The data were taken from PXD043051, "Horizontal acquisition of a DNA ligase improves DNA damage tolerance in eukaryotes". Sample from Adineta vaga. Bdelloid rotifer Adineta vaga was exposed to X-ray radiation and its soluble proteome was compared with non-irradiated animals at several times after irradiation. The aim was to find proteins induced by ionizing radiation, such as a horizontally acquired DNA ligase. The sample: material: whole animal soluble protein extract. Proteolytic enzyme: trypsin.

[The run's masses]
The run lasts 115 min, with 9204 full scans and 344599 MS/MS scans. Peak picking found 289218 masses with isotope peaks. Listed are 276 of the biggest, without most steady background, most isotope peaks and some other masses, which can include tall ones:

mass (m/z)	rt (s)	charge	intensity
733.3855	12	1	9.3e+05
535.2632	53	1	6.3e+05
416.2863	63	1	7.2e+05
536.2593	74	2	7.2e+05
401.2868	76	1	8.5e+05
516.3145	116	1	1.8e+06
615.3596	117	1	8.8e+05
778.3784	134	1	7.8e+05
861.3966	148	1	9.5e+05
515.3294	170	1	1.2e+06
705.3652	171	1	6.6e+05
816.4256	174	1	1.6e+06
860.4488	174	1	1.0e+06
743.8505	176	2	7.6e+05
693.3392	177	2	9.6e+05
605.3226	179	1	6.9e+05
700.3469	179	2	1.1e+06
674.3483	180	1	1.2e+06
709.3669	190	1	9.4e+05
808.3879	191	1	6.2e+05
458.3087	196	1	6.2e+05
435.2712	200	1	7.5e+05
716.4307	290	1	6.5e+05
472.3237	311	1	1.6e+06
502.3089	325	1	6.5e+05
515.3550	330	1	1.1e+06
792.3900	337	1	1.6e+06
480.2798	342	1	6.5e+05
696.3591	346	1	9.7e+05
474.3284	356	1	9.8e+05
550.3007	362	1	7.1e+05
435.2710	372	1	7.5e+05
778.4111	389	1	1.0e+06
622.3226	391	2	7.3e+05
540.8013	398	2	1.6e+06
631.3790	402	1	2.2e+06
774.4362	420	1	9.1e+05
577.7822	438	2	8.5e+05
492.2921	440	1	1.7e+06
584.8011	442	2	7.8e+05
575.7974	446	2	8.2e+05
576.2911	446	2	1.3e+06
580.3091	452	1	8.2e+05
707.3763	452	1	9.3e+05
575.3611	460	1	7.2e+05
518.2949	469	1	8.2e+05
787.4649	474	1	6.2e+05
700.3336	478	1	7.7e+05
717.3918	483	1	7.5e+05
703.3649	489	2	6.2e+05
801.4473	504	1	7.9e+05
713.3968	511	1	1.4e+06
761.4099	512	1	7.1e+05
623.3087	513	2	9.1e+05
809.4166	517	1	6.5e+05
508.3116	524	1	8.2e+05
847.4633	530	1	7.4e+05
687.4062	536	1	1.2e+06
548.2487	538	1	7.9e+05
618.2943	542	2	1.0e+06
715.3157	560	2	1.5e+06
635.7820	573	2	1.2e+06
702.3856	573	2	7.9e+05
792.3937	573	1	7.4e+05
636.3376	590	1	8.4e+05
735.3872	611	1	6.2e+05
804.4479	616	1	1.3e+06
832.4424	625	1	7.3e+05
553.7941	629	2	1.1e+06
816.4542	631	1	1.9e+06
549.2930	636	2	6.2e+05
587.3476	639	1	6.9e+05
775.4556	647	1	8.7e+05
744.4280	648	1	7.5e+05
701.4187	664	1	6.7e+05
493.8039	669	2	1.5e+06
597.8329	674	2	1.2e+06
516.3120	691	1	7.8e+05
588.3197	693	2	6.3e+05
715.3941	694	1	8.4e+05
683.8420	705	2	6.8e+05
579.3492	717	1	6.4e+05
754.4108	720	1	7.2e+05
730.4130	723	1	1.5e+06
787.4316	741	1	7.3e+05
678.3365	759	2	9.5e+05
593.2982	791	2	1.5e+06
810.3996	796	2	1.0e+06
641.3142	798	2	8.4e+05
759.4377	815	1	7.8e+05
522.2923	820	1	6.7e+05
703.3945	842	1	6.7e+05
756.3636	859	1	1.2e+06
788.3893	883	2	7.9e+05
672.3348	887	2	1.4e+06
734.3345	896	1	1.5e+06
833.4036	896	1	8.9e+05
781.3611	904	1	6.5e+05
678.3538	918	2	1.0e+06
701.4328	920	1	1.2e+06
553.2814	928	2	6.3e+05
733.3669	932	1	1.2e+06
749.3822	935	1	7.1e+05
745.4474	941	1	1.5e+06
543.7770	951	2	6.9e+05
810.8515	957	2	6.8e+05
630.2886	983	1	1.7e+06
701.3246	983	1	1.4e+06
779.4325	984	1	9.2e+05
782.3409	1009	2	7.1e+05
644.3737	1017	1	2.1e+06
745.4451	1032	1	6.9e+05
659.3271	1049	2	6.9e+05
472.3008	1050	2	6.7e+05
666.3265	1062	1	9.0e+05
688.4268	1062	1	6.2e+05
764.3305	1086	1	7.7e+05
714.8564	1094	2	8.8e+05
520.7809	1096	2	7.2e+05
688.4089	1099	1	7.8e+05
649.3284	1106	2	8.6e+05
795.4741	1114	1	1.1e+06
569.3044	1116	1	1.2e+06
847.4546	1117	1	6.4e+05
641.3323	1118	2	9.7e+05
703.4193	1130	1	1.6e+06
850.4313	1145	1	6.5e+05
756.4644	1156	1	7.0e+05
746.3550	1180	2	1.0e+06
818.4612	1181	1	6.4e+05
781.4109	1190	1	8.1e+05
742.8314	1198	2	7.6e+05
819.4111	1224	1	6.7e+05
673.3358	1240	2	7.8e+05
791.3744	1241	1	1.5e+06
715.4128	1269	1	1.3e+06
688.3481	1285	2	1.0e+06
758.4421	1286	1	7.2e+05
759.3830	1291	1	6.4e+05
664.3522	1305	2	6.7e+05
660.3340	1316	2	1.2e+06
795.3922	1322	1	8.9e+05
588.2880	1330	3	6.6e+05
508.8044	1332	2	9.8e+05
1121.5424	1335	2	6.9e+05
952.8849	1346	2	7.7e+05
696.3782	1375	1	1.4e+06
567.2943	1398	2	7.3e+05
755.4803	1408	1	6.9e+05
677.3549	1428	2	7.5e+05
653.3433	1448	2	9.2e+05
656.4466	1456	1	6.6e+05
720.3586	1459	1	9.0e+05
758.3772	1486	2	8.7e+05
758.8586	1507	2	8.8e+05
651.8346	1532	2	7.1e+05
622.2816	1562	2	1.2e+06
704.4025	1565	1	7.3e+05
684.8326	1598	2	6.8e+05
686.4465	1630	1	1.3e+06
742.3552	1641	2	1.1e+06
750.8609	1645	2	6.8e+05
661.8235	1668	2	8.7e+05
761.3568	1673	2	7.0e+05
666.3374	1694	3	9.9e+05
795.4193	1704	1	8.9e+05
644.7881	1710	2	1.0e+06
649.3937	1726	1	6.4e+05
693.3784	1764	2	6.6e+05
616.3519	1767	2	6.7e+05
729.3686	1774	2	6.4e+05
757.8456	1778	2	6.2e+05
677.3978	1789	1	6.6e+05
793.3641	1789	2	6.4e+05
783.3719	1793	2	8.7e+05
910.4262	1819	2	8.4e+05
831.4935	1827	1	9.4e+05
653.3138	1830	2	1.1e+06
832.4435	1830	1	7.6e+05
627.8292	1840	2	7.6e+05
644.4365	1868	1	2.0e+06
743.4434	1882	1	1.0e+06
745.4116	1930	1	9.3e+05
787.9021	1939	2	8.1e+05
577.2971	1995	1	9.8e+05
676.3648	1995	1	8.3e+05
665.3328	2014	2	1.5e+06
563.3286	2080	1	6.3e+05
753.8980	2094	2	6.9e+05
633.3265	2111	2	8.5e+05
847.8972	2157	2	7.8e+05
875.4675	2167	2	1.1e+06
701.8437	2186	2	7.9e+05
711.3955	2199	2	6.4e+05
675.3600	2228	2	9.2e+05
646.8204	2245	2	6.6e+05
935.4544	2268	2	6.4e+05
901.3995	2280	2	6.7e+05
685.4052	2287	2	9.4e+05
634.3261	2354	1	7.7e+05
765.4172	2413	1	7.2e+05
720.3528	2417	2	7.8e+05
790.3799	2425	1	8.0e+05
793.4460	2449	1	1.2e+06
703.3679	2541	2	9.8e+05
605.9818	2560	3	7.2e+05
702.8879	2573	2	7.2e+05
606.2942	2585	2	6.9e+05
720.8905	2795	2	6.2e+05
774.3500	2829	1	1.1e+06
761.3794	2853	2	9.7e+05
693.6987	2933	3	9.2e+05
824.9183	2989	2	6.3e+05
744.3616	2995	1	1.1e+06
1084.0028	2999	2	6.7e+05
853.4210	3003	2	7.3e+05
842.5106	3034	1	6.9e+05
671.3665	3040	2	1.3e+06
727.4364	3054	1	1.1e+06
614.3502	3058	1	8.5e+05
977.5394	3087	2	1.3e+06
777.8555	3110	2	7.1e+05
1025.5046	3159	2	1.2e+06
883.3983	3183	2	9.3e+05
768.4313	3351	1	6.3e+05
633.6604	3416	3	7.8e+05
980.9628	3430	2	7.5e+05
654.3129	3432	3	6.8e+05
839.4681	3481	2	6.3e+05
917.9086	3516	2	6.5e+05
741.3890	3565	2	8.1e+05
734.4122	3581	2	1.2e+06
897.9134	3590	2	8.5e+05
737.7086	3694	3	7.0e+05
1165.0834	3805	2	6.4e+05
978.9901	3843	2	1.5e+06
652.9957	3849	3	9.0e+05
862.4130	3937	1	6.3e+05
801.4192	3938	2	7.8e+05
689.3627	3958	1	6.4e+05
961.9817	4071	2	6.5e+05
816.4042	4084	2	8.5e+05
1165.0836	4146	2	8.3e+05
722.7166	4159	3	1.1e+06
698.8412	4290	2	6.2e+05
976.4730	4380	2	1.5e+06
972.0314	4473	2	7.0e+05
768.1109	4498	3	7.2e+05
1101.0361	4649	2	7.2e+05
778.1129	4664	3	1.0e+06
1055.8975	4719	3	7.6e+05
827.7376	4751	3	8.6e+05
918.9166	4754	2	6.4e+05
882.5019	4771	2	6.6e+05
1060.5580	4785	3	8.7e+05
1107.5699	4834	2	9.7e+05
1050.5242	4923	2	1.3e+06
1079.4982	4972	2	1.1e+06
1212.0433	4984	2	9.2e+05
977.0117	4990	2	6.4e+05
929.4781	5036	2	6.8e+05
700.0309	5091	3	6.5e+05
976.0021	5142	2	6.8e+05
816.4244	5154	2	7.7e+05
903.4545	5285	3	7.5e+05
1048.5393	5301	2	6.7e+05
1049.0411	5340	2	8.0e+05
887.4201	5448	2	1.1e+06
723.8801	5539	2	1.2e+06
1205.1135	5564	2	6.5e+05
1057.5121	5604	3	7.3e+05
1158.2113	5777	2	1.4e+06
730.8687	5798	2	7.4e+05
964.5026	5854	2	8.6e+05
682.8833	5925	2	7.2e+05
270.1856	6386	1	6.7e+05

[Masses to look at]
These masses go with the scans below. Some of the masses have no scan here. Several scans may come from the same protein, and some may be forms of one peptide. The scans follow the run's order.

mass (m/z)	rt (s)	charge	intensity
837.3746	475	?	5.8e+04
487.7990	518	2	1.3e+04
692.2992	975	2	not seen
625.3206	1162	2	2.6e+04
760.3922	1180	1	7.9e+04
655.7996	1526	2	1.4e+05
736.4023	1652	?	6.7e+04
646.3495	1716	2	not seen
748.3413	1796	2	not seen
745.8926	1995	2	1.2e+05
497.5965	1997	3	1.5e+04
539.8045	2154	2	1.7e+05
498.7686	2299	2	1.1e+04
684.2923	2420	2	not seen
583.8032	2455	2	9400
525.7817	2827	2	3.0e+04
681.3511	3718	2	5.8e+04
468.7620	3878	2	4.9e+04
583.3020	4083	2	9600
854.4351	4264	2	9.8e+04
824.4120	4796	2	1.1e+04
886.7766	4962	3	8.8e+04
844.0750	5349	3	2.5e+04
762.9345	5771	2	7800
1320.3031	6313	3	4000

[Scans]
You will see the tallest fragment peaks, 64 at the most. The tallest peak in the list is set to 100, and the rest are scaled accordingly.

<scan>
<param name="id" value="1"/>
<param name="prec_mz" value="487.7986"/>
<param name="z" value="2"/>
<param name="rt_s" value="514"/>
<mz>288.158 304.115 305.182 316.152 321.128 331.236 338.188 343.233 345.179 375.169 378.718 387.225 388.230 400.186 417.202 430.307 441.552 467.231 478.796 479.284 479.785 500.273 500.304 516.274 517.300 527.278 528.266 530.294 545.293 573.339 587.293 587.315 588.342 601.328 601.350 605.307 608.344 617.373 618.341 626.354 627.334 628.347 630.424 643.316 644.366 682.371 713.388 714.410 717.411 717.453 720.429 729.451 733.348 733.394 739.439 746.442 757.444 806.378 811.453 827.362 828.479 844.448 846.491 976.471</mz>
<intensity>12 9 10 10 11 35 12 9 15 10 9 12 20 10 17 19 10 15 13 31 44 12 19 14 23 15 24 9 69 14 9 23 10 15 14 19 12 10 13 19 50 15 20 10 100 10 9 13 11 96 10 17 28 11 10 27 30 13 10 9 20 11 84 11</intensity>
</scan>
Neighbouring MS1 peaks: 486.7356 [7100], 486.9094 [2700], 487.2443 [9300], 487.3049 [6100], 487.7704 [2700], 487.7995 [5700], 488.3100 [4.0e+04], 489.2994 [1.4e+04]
Candidates, best first:
#1 KESSIVIAK	very strong
Peak annotations:
288.158 int. SSI
304.115 int. ESS
331.236 y3
345.179 b3
387.225 int. SSIV
417.202 int. ESSI
430.307 y4
478.796 p-H2O++
479.284 p-NH3++
517.300 a5
527.278 b5-H2O
528.266 b5-NH3
545.293 b5
626.354 b6-H2O
627.334 b6-NH3
630.424 y6
644.366 b6
717.453 y7
729.451 a7
739.439 b7-H2O
757.444 b7
811.453 b8-NH3
828.479 b8
846.491 y8

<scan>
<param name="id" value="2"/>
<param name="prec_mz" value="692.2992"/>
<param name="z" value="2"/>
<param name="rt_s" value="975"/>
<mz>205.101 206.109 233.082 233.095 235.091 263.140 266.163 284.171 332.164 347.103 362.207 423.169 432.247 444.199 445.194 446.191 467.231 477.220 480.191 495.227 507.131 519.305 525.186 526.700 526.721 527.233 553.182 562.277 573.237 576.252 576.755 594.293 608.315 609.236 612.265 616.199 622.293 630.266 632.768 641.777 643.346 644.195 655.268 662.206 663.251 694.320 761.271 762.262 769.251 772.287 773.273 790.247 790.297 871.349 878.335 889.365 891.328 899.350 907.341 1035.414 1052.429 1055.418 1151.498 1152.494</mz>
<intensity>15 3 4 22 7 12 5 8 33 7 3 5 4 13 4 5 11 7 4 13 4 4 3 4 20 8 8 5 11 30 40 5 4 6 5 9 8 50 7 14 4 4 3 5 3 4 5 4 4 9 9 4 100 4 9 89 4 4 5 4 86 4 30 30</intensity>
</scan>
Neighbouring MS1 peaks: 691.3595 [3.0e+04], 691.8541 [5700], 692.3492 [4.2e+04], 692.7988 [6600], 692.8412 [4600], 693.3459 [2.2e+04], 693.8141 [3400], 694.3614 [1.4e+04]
Candidates, best first:
#1 TMVYVC(+57.02)GEC(+57.02)HK	very strong
Peak annotations:
205.101 a2
233.095 b2
263.140 int. VY
266.163 y2-H2O
284.171 y2
332.164 b3
347.103 int. C(+57.02)GE
362.207 int. VYV
423.169 int. YVC(+57.02)
444.199 y3
467.231 a4
477.220 b4-H2O
480.191 int. YVC(+57.02)G
495.227 b4
507.131 int. C(+57.02)GEC(+57.02)
526.721 y8++
576.252 y9++
576.755 y9++ isotope
594.293 b5
630.266 y5
632.768 y10-H2O++
641.777 y10++
772.287 y6-H2O
773.273 y6-NH3
790.297 y6
871.349 y7-H2O
889.365 y7
1052.429 y8
1151.498 y9
1152.494 y9 isotope

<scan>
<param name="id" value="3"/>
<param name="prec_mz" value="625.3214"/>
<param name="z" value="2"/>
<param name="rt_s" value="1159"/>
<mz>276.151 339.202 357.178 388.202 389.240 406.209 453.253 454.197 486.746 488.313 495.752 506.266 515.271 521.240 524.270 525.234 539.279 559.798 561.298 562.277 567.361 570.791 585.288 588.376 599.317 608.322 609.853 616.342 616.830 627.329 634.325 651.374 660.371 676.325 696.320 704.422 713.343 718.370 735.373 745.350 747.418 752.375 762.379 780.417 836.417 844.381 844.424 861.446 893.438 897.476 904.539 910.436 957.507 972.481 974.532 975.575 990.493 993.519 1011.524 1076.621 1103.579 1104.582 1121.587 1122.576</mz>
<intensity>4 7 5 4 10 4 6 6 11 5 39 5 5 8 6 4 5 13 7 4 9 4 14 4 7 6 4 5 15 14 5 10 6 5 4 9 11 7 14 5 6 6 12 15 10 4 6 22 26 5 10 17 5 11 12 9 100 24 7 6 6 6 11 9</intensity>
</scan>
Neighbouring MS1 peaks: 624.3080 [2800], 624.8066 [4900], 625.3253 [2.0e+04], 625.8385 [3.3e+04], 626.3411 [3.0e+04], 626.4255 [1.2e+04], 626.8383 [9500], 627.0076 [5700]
Candidates, best first:
#1 MKPGTTLDQMK	very strong
Peak annotations:
357.178 int. LDQ
388.202 y3-H2O
406.209 y3
486.746 b9++
495.752 y9++
515.271 b5
521.240 y4
559.798 y10++
585.288 int. PGTTLD
634.325 y5
735.373 y6
836.417 y7
844.424 b8
893.438 y8
972.481 b9
990.493 y9

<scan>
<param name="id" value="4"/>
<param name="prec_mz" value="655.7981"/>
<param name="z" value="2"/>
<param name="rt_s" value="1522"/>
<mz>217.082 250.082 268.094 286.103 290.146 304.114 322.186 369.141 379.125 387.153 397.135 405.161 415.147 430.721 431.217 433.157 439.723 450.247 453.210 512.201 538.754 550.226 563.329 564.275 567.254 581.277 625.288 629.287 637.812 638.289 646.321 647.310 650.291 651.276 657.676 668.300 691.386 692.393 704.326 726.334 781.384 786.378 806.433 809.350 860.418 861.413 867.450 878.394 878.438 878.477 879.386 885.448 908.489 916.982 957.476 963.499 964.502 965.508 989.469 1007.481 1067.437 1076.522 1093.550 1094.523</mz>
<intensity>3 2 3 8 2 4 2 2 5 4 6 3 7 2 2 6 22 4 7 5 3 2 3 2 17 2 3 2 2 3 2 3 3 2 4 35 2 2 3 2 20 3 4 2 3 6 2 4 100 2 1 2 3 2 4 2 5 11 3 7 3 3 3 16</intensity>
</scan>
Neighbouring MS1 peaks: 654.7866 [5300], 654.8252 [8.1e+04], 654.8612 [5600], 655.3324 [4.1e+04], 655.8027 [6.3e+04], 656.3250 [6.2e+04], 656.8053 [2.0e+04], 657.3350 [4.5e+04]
Candidates, best first:
#1 ESTDPLTNYDR	very strong
Peak annotations:
217.082 b2
286.103 int. STD-H2O
290.146 y2
304.114 int. STD
405.161 a4
415.147 b4-H2O
430.721 y7-H2O++
433.157 b4
439.723 y7++
453.210 y3
512.201 b5-H2O
538.754 y9-H2O++
550.226 y4-NH3
567.254 y4
625.288 b6-H2O
650.291 y5-H2O
651.276 y5-NH3
668.300 y5
704.326 int. PLTNYD
726.334 b7-H2O
781.384 y6
860.418 y7-H2O
861.413 y7-NH3
878.438 y7

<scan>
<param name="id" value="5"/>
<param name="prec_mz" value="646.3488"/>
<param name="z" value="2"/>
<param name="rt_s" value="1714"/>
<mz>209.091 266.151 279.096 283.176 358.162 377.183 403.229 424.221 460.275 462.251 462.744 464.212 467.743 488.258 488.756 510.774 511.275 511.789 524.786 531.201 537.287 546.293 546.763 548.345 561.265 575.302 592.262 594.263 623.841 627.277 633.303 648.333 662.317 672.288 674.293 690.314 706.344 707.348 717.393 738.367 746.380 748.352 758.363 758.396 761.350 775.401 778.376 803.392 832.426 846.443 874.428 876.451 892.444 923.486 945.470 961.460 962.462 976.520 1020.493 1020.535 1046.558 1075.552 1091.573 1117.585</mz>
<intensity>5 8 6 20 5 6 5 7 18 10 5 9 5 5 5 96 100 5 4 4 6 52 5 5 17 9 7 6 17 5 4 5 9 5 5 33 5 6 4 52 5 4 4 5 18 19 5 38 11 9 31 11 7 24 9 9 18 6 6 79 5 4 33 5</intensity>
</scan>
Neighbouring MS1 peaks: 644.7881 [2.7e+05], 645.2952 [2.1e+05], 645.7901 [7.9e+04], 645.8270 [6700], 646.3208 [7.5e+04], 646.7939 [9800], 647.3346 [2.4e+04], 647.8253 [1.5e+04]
Candidates, best first:
#1 SLAPK(+57.02)YDELAK	strong
Peak annotations:
279.096 int. YD
283.176 int. PK(+57.02)
358.162 int. DEL
460.275 y4
462.251 y7++
464.212 int. K(+57.02)YD
510.774 y8++
511.275 y8++ isotope
537.287 y9-H2O++
546.293 y9++
561.265 int. PK(+57.02)YD
575.302 y5
690.314 int. PK(+57.02)YDE
717.393 b6
738.367 y6
803.392 int. PK(+57.02)YDEL
832.426 b7
923.486 y7
961.460 b8
1020.535 y8
1091.573 y9

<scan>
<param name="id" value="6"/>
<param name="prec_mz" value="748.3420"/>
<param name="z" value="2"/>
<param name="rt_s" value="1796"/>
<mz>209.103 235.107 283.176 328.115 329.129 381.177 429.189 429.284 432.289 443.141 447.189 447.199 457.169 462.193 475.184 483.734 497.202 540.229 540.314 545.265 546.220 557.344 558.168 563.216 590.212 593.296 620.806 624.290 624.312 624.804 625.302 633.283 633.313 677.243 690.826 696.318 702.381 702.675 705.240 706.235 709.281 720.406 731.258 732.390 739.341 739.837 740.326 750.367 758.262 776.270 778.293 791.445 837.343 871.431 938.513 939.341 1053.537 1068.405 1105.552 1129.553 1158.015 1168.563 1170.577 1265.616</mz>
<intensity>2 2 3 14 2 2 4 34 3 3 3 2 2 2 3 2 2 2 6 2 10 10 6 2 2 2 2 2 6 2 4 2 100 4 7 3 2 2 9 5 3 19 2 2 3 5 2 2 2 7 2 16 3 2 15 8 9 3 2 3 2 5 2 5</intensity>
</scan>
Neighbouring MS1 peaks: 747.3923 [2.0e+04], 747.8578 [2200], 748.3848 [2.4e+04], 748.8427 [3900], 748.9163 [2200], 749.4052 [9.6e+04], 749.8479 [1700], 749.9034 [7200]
Candidates, best first:
#1 DDPDDFAYQPGKK	very strong
Peak annotations:
235.107 int. AY
283.176 int. PGK
328.115 b3
429.284 y4
443.141 b4
475.184 int. PDDF
497.202 int. DFAY
540.314 y5-NH3
546.220 int. PDDFA
557.344 y5
558.168 b5
624.312 y11-H2O++
624.804 y11-NH3++
633.313 y11++
677.243 a6
690.826 y12++
705.240 b6
709.281 int. PDDFAY
720.406 y6
739.341 p-H2O++
739.837 p-H2O++ isotope
758.262 b7-H2O
776.270 b7
791.445 y7
938.513 y8
939.341 b8
1053.537 y9
1168.563 y10
1265.616 y11

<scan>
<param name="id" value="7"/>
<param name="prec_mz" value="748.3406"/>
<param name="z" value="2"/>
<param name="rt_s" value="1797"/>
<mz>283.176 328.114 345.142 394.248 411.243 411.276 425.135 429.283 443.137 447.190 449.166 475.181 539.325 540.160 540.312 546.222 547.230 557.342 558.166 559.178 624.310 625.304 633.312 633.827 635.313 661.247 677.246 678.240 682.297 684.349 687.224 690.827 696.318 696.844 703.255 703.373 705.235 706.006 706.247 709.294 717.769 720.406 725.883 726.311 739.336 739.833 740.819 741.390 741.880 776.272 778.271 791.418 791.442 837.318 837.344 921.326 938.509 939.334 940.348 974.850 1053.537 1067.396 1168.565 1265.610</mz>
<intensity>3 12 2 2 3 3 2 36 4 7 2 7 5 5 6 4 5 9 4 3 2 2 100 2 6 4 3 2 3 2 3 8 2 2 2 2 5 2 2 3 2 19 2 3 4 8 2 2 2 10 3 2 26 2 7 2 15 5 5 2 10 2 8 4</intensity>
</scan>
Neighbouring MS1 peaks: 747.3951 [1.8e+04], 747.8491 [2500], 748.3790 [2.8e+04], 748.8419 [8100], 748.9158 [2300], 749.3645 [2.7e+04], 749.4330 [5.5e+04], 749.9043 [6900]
Same precursor as scan 6 and at about the same time. Shared peaks include scan 6's y6, y7, y8, y9, y10, y11, y11++ and y12++.
Candidates, best first:
#1 DDPDDFAYQPGKK	very strong
Peak annotations:
283.176 int. PGK
328.114 b3
425.135 b4-H2O
429.283 y4
443.137 b4
449.166 int. DDFA
475.181 int. PDDF
540.160 b5-H2O
540.312 y5-NH3
546.222 int. PDDFA
557.342 y5
558.166 b5
624.310 y11-H2O++
633.312 y11++
677.246 a6
687.224 b6-H2O
690.827 y12++
703.373 y6-NH3
705.235 b6
720.406 y6
739.336 p-H2O++
739.833 p-NH3++
776.272 b7
791.442 y7
921.326 b8-H2O
938.509 y8
939.334 b8
1053.537 y9
1067.396 b9
1168.565 y10
1265.610 y11

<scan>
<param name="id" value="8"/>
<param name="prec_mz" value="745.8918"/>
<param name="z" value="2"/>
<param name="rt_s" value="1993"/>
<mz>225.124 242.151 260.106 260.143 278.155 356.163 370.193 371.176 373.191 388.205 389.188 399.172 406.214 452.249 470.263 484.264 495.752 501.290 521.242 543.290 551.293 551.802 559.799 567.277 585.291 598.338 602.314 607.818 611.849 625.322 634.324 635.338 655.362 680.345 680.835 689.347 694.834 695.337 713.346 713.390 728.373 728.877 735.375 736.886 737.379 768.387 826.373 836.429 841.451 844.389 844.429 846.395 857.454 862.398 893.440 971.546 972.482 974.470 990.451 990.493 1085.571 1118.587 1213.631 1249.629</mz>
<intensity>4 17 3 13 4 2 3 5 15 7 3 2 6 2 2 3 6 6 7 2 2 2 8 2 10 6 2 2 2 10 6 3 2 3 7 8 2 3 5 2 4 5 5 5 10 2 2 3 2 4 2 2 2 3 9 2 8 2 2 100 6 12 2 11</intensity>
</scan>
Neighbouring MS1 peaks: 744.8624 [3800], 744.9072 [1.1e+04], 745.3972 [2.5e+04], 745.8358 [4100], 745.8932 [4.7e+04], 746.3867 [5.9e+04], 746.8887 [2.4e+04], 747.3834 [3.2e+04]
Against scan 3, the neutral mass is about 241.14 Da heavier. Recurring here: that scan's y4, y5, y6, y7, y8, y9, y9++ and y10++. Shifted by that mass: that scan's b8 to 1085.571 (b10 here), b9 to 1213.631 (b11 here).
Candidates, best first:
#1 LQMKPGTTLDQMK	very strong
Peak annotations:
225.124 b2-NH3
242.151 b2
260.106 int. QM
260.143 y2-H2O
278.155 y2
356.163 b3-NH3
370.193 b7-NH3++
373.191 b3
388.205 y3-H2O
389.188 y3-NH3
406.214 y3
470.263 int. PGTTL
484.264 b4-NH3
495.752 y9++
501.290 b4
521.242 y4
543.290 b10++
551.293 y10-NH3++
559.799 y10++
585.291 int. PGTTLD
598.338 b5
625.322 y11++
634.324 y5
655.362 b6
680.345 y12-H2O++
680.835 y12-NH3++
689.347 y12++
735.375 y6
736.886 p-H2O++
737.379 p-NH3++
836.429 y7
857.454 b8
893.440 y8
972.482 y9-H2O
990.493 y9
1085.571 b10
1118.587 y10
1213.631 b11
1249.629 y11

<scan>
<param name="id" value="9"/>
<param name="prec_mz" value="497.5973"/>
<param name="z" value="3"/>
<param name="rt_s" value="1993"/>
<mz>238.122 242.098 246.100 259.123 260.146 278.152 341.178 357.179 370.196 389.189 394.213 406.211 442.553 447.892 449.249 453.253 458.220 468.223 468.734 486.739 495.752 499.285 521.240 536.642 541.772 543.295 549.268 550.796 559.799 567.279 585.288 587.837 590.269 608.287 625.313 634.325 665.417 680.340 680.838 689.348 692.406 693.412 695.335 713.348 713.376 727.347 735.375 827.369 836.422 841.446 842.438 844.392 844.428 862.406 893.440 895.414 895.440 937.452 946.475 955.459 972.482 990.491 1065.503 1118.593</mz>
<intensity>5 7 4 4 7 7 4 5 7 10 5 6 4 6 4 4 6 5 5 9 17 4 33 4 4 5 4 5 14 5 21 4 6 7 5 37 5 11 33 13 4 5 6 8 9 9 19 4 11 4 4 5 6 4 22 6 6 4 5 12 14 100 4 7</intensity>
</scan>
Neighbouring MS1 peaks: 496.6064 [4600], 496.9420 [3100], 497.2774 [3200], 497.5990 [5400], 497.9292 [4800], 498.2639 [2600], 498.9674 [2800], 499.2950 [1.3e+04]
The same neutral mass as scan 8, in a different charge state and at about the same time. Shared peaks include that scan's y7, y8, y9, y9++, y10, y10++, y11++ and y12++.
Candidates, best first:
#1 LQMKPGTTLDQMK	very strong
Peak annotations:
260.146 y2-H2O
278.152 y2
357.179 int. LDQ
370.196 b7-NH3++
389.189 y3-NH3
406.211 y3
486.739 y9-H2O++
495.752 y9++
521.240 y4
543.295 b10++
550.796 y10-H2O++
559.799 y10++
585.288 int. PGTTLD
625.313 y11++
634.325 y5
680.340 y12-H2O++
680.838 y12-NH3++
689.348 y12++
735.375 y6
836.422 y7
893.440 y8
972.482 y9-H2O
990.491 y9
1118.593 y10

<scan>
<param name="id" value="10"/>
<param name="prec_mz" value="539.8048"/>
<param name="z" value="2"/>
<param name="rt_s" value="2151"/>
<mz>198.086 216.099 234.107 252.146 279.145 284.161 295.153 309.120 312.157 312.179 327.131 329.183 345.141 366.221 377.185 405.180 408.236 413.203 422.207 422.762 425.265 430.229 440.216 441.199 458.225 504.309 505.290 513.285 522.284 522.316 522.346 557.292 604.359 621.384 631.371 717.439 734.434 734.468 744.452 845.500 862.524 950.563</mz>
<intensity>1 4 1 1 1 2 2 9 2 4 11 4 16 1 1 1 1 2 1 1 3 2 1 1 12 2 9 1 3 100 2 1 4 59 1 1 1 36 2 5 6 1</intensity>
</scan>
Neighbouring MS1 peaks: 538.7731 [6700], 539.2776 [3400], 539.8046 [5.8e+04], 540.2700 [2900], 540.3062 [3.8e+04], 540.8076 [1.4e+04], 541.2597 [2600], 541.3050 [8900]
Candidates, best first:
#1 (+42.01)-SSQIVPIHR	very strong
Peak annotations:
198.086 int. SQ-H2O
216.099 int. SQ
295.153 y2-NH3
312.179 y2
327.131 b3-H2O
329.183 int. SQI
345.141 b3
408.236 y3-NH3
425.265 y3
430.229 a4
440.216 b4-H2O
441.199 b4-NH3
458.225 b4
504.309 y4-H2O
505.290 y4-NH3
522.316 y4
557.292 b5
604.359 y5-NH3
621.384 y5
717.439 y6-NH3
734.468 y6
845.500 y7-NH3
862.524 y7

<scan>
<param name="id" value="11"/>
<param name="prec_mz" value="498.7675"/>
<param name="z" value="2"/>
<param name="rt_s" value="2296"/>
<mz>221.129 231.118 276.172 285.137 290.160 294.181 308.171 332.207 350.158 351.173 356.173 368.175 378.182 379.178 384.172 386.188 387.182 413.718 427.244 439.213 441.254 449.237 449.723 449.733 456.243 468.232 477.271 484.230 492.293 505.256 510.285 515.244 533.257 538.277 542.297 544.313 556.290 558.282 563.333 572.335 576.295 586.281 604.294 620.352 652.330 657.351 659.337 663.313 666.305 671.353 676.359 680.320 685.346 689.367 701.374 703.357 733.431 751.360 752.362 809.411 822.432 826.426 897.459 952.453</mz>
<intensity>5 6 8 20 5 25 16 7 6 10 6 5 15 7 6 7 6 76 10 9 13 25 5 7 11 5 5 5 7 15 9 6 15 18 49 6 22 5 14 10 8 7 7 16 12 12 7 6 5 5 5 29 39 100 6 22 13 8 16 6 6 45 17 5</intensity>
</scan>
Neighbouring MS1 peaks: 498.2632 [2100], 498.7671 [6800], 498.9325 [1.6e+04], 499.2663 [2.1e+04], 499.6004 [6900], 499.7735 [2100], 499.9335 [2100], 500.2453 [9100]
Candidates, best first:
#1 VAHFTFFK	very strong
Peak annotations:
276.172 y2-H2O
285.137 int. HF
290.160 b3-H2O
294.181 y2
308.171 b3
356.173 int. AHF
413.718 y6++
441.254 y3
449.237 y7++
538.277 b5-H2O
542.297 y4
556.290 b5
671.353 y5-H2O
685.346 b6-H2O
689.367 y5
703.357 b6
809.411 y6-NH3
826.426 y6
897.459 y7

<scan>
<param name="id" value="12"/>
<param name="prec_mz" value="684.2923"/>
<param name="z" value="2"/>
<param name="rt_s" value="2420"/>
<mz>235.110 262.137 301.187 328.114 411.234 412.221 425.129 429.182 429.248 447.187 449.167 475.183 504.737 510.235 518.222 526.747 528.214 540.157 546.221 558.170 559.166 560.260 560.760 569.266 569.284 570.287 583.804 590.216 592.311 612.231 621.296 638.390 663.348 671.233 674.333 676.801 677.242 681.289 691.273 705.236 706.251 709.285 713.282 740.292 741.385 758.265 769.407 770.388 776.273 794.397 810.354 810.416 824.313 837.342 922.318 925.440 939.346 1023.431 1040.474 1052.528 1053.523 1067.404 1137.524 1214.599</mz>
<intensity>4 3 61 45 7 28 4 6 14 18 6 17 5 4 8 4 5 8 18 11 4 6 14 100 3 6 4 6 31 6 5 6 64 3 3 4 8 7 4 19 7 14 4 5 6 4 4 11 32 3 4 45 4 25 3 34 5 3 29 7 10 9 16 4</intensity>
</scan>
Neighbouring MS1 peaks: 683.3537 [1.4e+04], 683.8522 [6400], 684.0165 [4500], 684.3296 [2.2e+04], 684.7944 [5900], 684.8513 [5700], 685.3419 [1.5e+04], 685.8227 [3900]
Compared with scan 7, this peptide measures about 128.10 Da lighter. Shared peaks include that scan's b3, b5, b6, b7, b8 and b9. Shifted by that mass: scan 7's y4 to 301.187 (y3 here), y5 to 429.248 (y4 here), y6 to 592.311 (y5 here), y7 to 663.348 (y6 here), y8 to 810.416 (y7 here).
Candidates, best first:
#1 DDPDDFAYQPGK	very strong
Peak annotations:
235.110 int. AY
301.187 y3
328.114 b3
411.234 y4-H2O
412.221 y4-NH3
425.129 b4-H2O
429.248 y4
449.167 int. DDFA
475.183 int. PDDF
510.235 int. FAYQ
540.157 b5-H2O
546.221 int. PDDFA
558.170 b5
560.260 y10-H2O++
560.760 y10-NH3++
569.266 y10++
592.311 y5
663.348 y6
677.242 a6
705.236 b6
709.285 int. PDDFAY
758.265 b7-H2O
776.273 b7
810.416 y7
925.440 y8
939.346 b8
1023.431 y9-NH3
1040.474 y9
1067.404 b9
1137.524 y10

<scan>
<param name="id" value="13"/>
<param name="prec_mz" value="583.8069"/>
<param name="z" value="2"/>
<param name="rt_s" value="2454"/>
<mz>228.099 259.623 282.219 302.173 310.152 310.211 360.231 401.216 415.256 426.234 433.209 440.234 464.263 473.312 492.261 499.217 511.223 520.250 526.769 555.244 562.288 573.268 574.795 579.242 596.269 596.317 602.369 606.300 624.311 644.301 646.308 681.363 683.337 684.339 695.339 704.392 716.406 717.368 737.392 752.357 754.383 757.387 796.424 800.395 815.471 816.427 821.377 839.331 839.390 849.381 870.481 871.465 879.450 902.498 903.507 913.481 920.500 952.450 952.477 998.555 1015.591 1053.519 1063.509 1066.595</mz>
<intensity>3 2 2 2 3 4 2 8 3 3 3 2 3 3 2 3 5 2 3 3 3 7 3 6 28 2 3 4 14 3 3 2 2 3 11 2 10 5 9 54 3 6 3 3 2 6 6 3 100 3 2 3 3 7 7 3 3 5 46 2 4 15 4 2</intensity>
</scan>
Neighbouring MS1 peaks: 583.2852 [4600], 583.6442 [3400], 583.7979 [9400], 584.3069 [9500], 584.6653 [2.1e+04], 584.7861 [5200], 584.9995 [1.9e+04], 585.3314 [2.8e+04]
Candidates, best first:
#1 LTISGVYEER	very strong
Peak annotations:
302.173 int. TIS
310.211 b3-H2O
415.256 b4
433.209 y3
574.795 p-H2O++
579.242 y4-NH3
596.269 y4
695.339 y5
716.406 b7-H2O
752.357 y6
821.377 y7-H2O
839.390 y7
952.477 y8
1053.519 y9

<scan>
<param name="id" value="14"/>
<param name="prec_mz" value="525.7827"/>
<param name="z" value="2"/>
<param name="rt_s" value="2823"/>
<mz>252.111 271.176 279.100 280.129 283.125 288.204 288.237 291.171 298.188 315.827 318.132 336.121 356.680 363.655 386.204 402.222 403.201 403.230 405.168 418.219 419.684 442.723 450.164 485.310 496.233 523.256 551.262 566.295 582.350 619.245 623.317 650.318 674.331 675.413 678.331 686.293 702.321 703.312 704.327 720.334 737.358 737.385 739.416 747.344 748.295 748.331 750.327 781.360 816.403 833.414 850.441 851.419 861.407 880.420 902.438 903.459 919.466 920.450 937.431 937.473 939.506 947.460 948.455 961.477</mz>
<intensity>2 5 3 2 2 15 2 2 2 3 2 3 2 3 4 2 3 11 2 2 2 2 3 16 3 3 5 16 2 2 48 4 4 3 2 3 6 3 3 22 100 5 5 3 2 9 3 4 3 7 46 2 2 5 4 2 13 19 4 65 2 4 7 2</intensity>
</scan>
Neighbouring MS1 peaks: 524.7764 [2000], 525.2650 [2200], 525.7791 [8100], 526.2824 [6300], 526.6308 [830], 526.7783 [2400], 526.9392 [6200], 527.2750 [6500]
Candidates, best first:
#1 ISLNGYDLR	very strong
Peak annotations:
271.176 y2-NH3
279.100 int. YD
288.204 y2
336.121 int. GYD
386.204 y3-NH3
403.230 y3
450.164 int. NGYD
566.295 y4
623.317 y5
720.334 y6-NH3
737.358 y6
833.414 y7-NH3
850.441 y7
919.466 y8-H2O
920.450 y8-NH3
937.473 y8

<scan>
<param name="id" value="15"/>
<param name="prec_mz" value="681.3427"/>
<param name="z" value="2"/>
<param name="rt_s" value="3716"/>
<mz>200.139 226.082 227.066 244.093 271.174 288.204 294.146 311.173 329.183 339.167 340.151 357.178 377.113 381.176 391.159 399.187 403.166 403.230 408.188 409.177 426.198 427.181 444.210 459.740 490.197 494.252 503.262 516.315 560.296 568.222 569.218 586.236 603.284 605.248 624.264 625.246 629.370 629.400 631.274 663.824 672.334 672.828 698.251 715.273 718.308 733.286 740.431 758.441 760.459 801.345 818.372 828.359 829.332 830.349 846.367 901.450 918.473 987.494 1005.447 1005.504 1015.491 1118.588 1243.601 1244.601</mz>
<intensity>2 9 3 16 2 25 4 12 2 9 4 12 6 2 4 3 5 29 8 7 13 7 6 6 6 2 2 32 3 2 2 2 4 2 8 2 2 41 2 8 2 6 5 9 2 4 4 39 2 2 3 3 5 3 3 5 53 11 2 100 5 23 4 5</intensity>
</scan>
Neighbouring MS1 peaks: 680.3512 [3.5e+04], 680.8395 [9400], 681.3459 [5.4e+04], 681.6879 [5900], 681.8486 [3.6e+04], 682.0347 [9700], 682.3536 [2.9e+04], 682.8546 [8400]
Candidates, best first:
#1 ENISC(+57.02)ELIDLR	very strong
Peak annotations:
226.082 b2-H2O
227.066 b2-NH3
244.093 b2
271.174 y2-NH3
288.204 y2
329.183 a3
339.167 b3-H2O
340.151 b3-NH3
357.178 b3
377.113 int. SC(+57.02)E
403.166 int. C(+57.02)EL
403.230 y3
426.198 b4-H2O
427.181 b4-NH3
444.210 b4
459.740 y7++
490.197 int. ISC(+57.02)E
494.252 y8-H2O++
516.315 y4
586.236 b5-H2O
629.400 y5
672.334 p-H2O++
672.828 p-NH3++
715.273 b6-H2O
733.286 b6
740.431 y6-H2O
758.441 y6
818.372 a7
828.359 b7-H2O
846.367 b7
901.450 y7-NH3
918.473 y7
987.494 y8-H2O
1005.504 y8
1118.588 y9

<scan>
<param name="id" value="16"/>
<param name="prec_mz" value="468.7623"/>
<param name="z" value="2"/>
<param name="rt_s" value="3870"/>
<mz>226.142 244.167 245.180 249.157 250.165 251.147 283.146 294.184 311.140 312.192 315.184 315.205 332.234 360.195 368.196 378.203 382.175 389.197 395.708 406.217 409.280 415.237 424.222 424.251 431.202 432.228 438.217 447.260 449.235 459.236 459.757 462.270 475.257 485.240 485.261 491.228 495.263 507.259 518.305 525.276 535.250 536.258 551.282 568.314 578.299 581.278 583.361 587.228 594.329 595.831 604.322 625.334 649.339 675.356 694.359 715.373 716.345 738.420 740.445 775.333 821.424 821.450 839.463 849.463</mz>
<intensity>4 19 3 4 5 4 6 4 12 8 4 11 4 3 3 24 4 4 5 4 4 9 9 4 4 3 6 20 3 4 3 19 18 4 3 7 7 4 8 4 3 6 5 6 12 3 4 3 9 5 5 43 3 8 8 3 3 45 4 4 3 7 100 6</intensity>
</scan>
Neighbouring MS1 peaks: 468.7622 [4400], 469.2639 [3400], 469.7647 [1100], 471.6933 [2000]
Candidates, best first:
#1 PTIYFAPK	very strong
Peak annotations:
244.167 y2
283.146 int. YF-CO
294.184 b3-H2O
311.140 int. YF
312.192 b3
315.205 y3
360.195 int. TIY-H2O
378.203 int. TIY
382.175 int. YFA
424.222 int. IYF
447.260 a4
459.757 p-H2O++
462.270 y4
475.257 b4
495.263 int. IYFA
604.322 b5-H2O
625.334 y5
675.356 b6-H2O
738.420 y6
821.450 y7-H2O
839.463 y7

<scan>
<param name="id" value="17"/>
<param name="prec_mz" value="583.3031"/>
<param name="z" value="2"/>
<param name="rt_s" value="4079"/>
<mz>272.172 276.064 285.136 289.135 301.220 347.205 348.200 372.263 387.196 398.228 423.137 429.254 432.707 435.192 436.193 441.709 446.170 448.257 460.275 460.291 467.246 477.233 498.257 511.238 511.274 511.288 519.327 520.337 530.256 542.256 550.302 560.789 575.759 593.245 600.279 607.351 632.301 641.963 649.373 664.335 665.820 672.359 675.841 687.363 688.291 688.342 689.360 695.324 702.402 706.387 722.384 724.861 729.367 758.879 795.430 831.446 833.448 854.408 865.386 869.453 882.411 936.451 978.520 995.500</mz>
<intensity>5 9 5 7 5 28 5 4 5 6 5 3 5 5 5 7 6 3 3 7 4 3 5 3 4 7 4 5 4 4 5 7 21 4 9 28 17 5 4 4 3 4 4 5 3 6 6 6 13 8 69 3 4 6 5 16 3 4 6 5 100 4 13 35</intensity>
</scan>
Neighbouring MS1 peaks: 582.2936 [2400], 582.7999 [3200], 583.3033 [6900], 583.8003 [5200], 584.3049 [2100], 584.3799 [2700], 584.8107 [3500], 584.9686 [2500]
Candidates, best first:
#1 GLLC(+57.02)DFITAR	strong
Peak annotations:
276.064 int. C(+57.02)D
347.205 y3
423.137 int. C(+57.02)DF
432.707 y7-H2O++
441.709 y7++
460.291 y4
477.233 int. DFIT
498.257 y8++
607.351 y5
722.384 y6
865.386 y7-NH3
882.411 y7
995.500 y8

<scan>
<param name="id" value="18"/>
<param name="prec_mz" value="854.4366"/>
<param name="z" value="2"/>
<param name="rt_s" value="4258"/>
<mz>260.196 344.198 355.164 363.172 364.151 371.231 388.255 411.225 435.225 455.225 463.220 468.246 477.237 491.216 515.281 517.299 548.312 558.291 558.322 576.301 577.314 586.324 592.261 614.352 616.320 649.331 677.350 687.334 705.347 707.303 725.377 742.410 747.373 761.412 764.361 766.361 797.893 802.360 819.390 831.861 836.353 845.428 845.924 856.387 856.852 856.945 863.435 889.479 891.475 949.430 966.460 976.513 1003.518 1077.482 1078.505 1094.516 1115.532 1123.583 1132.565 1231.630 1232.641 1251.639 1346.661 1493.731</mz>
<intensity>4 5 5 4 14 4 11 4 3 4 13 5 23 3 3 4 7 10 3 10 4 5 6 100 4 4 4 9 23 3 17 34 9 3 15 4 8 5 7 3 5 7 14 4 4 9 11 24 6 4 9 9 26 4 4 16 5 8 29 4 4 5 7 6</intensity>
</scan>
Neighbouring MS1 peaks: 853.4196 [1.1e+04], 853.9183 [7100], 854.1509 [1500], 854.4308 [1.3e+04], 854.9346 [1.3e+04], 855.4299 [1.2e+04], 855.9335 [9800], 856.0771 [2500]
Candidates, best first:
#1 ITFDVENFQPEQIK	very strong
Peak annotations:
260.196 y2
344.198 b3-H2O
355.164 int. QPE
364.151 int. TFD
371.231 y3-NH3
388.255 y3
463.220 int. TFDV
468.246 int. PEQI
477.237 b4
491.216 int. FDVE
517.299 y4
548.312 a5
558.291 b5-H2O
576.301 b5
614.352 y5
616.320 y10++
677.350 a6
687.334 b6-H2O
705.347 b6
725.377 y6-NH3
742.410 y6
747.373 y12++
797.893 y13++
802.360 b7-NH3
819.390 b7
845.428 p-H2O++
845.924 p-NH3++
889.479 y7
949.430 b8-NH3
966.460 b8
1003.518 y8
1077.482 b9-NH3
1094.516 b9
1115.532 y9-NH3
1132.565 y9
1231.630 y10
1232.641 y10 isotope
1346.661 y11
1493.731 y12

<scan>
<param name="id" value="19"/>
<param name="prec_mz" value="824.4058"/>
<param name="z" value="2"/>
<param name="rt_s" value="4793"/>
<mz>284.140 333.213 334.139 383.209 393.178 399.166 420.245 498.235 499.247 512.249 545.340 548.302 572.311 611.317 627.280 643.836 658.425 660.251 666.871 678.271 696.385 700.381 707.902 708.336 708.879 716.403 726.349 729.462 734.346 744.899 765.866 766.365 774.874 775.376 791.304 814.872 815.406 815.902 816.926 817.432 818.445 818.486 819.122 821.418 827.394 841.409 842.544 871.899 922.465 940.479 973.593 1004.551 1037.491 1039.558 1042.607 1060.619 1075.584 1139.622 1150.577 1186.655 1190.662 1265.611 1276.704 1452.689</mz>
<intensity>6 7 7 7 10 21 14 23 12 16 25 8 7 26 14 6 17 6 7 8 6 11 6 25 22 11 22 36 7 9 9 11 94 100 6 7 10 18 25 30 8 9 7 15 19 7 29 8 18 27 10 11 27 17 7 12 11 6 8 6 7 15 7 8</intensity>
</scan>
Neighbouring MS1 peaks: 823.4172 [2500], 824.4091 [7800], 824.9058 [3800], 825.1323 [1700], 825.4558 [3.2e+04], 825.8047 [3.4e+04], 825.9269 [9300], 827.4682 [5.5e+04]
Candidates, best first:
#1 LPWDVDTIC(+57.02)QSVSK	very strong
Peak annotations:
333.213 y3
399.166 int. PWD
420.245 y4
498.235 int. PWDV
512.249 b4
548.302 y5
611.317 b5
708.336 y6
726.349 b6
815.406 p-H2O++
815.902 p-H2O++ isotope
821.418 y7
827.394 b7
922.465 y8
940.479 b8
1037.491 y9

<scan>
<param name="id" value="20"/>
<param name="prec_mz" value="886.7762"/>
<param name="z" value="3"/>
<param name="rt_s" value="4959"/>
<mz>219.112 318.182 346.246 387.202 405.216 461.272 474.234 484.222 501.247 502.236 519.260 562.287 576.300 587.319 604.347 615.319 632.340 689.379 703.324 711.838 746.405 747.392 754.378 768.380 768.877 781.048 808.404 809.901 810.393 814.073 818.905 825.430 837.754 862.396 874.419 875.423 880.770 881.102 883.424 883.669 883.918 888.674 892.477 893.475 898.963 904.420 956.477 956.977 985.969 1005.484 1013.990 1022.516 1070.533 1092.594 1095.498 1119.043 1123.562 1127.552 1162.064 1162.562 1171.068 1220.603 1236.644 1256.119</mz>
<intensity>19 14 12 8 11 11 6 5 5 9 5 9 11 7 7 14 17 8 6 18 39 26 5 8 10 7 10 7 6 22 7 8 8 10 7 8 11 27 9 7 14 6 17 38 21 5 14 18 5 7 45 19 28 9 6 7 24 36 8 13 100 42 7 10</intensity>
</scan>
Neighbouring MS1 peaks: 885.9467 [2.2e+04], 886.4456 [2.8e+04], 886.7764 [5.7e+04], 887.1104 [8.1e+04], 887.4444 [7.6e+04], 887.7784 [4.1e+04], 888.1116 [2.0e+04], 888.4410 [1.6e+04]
Candidates, best first:
#1 FAVSNAEE(+14.02)FRQELSEFGVDDVKK	very weak
#2 FAVSNAE(+14.02)EFRQELSEFGVDDVKK	very weak
Peak annotations, taking the likeliest candidate:
219.112 b2
318.182 b3
387.202 b4-H2O
405.216 b4
501.247 b5-H2O
502.236 b5-NH3
519.260 b5
562.287 y10++
703.324 b12-NH3++
711.838 b12++
768.380 b13++
768.877 b13++ isotope
781.048 y20+++
814.073 y21+++
825.430 y14++
837.754 y22+++
862.396 b8
880.770 p-H2O+++
881.102 p-NH3+++
898.963 y15++
1070.533 y18++
1119.043 y19-NH3++
1123.562 y10
1127.552 y19++
1162.064 y20-H2O++
1162.562 y20-NH3++
1171.068 y20++
1220.603 y21++
1236.644 y11
1256.119 y22++

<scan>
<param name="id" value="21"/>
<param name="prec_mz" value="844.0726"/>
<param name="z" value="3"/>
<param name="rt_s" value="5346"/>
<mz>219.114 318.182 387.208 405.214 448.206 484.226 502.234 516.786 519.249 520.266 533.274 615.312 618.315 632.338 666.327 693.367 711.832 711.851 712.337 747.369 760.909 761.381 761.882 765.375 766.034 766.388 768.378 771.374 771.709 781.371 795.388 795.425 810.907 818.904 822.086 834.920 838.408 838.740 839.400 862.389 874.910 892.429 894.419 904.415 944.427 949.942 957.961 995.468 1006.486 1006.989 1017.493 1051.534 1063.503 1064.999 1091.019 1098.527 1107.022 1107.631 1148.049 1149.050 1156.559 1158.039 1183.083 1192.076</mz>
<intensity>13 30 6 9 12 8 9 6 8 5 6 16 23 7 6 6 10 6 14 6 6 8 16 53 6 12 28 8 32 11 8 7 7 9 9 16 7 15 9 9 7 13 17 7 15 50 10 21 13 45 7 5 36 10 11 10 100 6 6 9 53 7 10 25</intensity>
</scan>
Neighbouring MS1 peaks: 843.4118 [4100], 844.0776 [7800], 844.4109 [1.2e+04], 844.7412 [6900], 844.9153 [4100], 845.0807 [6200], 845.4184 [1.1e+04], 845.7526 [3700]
Candidates, best first:
#1 FAVSNAE(+14.02)EFRQELSEFGVDDVK	very weak
#2 FAVSNAEE(+14.02)FRQELSEFGVDDVK	very weak
Peak annotations, taking the likeliest candidate:
219.114 b2
318.182 b3
387.208 b4-H2O
405.214 b4
502.234 b5-NH3
519.249 b5
711.832 b12++
712.337 b12++ isotope
761.381 y13++
768.378 b13++
771.374 y20+++
834.920 y14++
838.408 p-NH3+++
838.740 p-NH3+++ isotope
862.389 b8
949.942 b16++
995.468 y9
1006.486 y17++
1063.503 y18++
1098.527 y19-NH3++
1107.022 y19++
1148.049 y20-NH3++
1156.559 y20++
1183.083 y21-H2O++
1192.076 y21++

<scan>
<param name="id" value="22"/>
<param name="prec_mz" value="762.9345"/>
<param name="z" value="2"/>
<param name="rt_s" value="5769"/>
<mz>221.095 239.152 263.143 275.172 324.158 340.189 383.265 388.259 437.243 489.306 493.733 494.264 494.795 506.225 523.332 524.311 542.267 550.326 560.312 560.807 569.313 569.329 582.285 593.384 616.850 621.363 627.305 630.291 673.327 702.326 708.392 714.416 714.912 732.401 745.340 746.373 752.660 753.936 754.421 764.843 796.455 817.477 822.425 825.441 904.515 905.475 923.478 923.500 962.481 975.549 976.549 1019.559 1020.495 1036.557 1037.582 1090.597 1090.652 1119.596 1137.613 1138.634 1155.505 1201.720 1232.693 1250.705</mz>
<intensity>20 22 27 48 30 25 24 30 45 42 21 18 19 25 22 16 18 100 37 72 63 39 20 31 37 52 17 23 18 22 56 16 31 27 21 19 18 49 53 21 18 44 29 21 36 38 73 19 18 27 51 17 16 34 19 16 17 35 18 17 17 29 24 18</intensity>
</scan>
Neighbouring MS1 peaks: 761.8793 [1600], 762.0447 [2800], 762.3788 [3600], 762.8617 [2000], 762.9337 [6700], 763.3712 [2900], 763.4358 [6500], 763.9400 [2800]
Candidates, best first:
#1 PPELLASGGTITIQK	very strong
Peak annotations:
275.172 y2
324.158 b3
340.189 int. PEL
388.259 y3
437.243 b4
489.306 y4
524.311 int. PELLA
550.326 b5
621.363 b6
708.392 b7
714.416 y14++
753.936 p-H2O++
754.421 p-NH3++
817.477 y8
822.425 b9
904.515 y9
905.475 b10-H2O
923.478 b10
975.549 y10
1036.557 b11
1119.596 b12-H2O
1137.613 b12
1201.720 y12
1232.693 b13-H2O
1250.705 b13

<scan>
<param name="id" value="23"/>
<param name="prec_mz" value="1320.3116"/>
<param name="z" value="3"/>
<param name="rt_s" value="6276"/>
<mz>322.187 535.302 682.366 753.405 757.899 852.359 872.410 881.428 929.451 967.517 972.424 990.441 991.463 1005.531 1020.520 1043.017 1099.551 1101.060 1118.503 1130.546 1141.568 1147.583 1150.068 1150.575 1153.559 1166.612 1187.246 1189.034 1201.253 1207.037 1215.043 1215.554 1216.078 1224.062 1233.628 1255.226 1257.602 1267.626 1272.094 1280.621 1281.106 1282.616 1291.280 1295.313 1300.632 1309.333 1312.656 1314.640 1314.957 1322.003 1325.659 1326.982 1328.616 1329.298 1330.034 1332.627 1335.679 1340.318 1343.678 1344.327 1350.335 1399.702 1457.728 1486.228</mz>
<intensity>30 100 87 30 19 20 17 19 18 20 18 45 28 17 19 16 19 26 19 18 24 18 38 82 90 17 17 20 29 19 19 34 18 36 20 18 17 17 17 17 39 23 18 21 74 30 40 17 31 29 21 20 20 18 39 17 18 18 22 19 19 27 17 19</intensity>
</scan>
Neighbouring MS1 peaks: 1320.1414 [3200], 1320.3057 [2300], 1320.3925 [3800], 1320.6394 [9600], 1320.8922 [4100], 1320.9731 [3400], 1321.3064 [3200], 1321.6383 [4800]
Candidates, best first:
#1 EMNLC(+57.02)QTIQNSLDITLGNDNTAIVFGEDVAFGGVFR	strong
Peak annotations:
322.187 y2
535.302 y5
682.366 y6
753.405 y7
972.424 b8-H2O
990.441 b8
1043.017 y20++
1099.551 y21++
1118.503 b9
1141.568 y22-NH3++
1150.068 y22++
1150.575 y22++ isotope
1153.559 y11
1282.616 y12-H2O
1300.632 y12
1314.640 p-NH3+++
1399.702 y13

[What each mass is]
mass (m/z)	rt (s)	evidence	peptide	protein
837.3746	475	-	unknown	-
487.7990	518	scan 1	KESSIVIAK	Protein disulfide-isomerase (A0A813XIN6)
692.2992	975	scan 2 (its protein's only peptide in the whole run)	TMVYVC(+57.02)GEC(+57.02)HK	Uncharacterized protein (A0A816G850) (rests on one peptide)
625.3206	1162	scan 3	MKPGTTLDQMK	2-oxoisovalerate dehydrogenase subunit beta, mitochondrial (A0A815VCB8)
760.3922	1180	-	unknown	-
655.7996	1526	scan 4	ESTDPLTNYDR	Protein disulfide-isomerase (A0A813XIN6)
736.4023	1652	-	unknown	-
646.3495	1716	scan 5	SLAPK(+57.02)YDELAK	Protein disulfide-isomerase (A0A813XIN6)
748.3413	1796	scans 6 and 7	DDPDDFAYQPGKK	Uncharacterized protein (A0A814NUS1)
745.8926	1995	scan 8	LQMKPGTTLDQMK	2-oxoisovalerate dehydrogenase subunit beta, mitochondrial (A0A815VCB8)
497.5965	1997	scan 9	LQMKPGTTLDQMK	2-oxoisovalerate dehydrogenase subunit beta, mitochondrial (A0A815VCB8)
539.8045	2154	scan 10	(+42.01)-SSQIVPIHR	2-oxoisovalerate dehydrogenase subunit beta, mitochondrial (A0A815VCB8)
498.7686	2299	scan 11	VAHFTFFK	2-oxoisovalerate dehydrogenase subunit beta, mitochondrial (A0A815VCB8)
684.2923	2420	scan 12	DDPDDFAYQPGK	Uncharacterized protein (A0A814NUS1)
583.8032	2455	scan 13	LTISGVYEER	2-oxoisovalerate dehydrogenase subunit beta, mitochondrial (A0A815VCB8)
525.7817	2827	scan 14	ISLNGYDLR	2-oxoisovalerate dehydrogenase subunit beta, mitochondrial (A0A815VCB8)
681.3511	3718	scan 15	ENISC(+57.02)ELIDLR	a variant or close relative of 2-oxoisovalerate dehydrogenase subunit beta, mitochondrial (A0A815VCB8)
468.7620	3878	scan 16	PTIYFAPK	Protein disulfide-isomerase (A0A813XIN6)
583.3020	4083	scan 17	GLLC(+57.02)DFITAR	Sphingomyelin phosphodiesterase (A0A814XR32)
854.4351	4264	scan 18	ITFDVENFQPEQIK	2-oxoisovalerate dehydrogenase subunit beta, mitochondrial (A0A815VCB8)
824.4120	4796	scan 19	LPWDVDTIC(+57.02)QSVSK	a variant or close relative of 2-oxoisovalerate dehydrogenase subunit beta, mitochondrial (A0A815VCB8)
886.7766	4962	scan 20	FAVSNAEE(+14.02)FRQELSEFGVDDVKK (only a guess)	Protein disulfide-isomerase (A0A813XIN6), if the peptide is right
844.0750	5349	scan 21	FAVSNAE(+14.02)EFRQELSEFGVDDVK (only a guess)	Protein disulfide-isomerase (A0A813XIN6), if the peptide is right
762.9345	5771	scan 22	PPELLASGGTITIQK	a variant or close relative of 2-oxoisovalerate dehydrogenase subunit beta, mitochondrial (A0A815VCB8)
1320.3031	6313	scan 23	EMNLC(+57.02)QTIQNSLDITLGNDNTAIVFGEDVAFGGVFR	2-oxoisovalerate dehydrogenase subunit beta, mitochondrial (A0A815VCB8)

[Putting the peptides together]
- Scans 1, 4, 5 and 16: 4 peptides of Protein disulfide-isomerase (EDS130_LOCUS8120, A0A813XIN6, Adineta ricciae). These scans cover residues 398-408, 412-420, 438-445 and 470-480 of its 494 residues. Scans 20 and 21 may belong here too.
- Scans 3, 8, 9, 10, 11, 13, 14, 15, 18, 19, 22 and 23: 11 peptides of 2-oxoisovalerate dehydrogenase subunit beta, mitochondrial (XAT740_LOCUS41270, A0A815VCB8, Adineta ricciae) or of its close relatives.
- Scans 6, 7 and 12: 2 peptides of Uncharacterized protein (XAT740_LOCUS18099, A0A814NUS1, Adineta ricciae). These scans cover residues 295-307 of its 415 residues.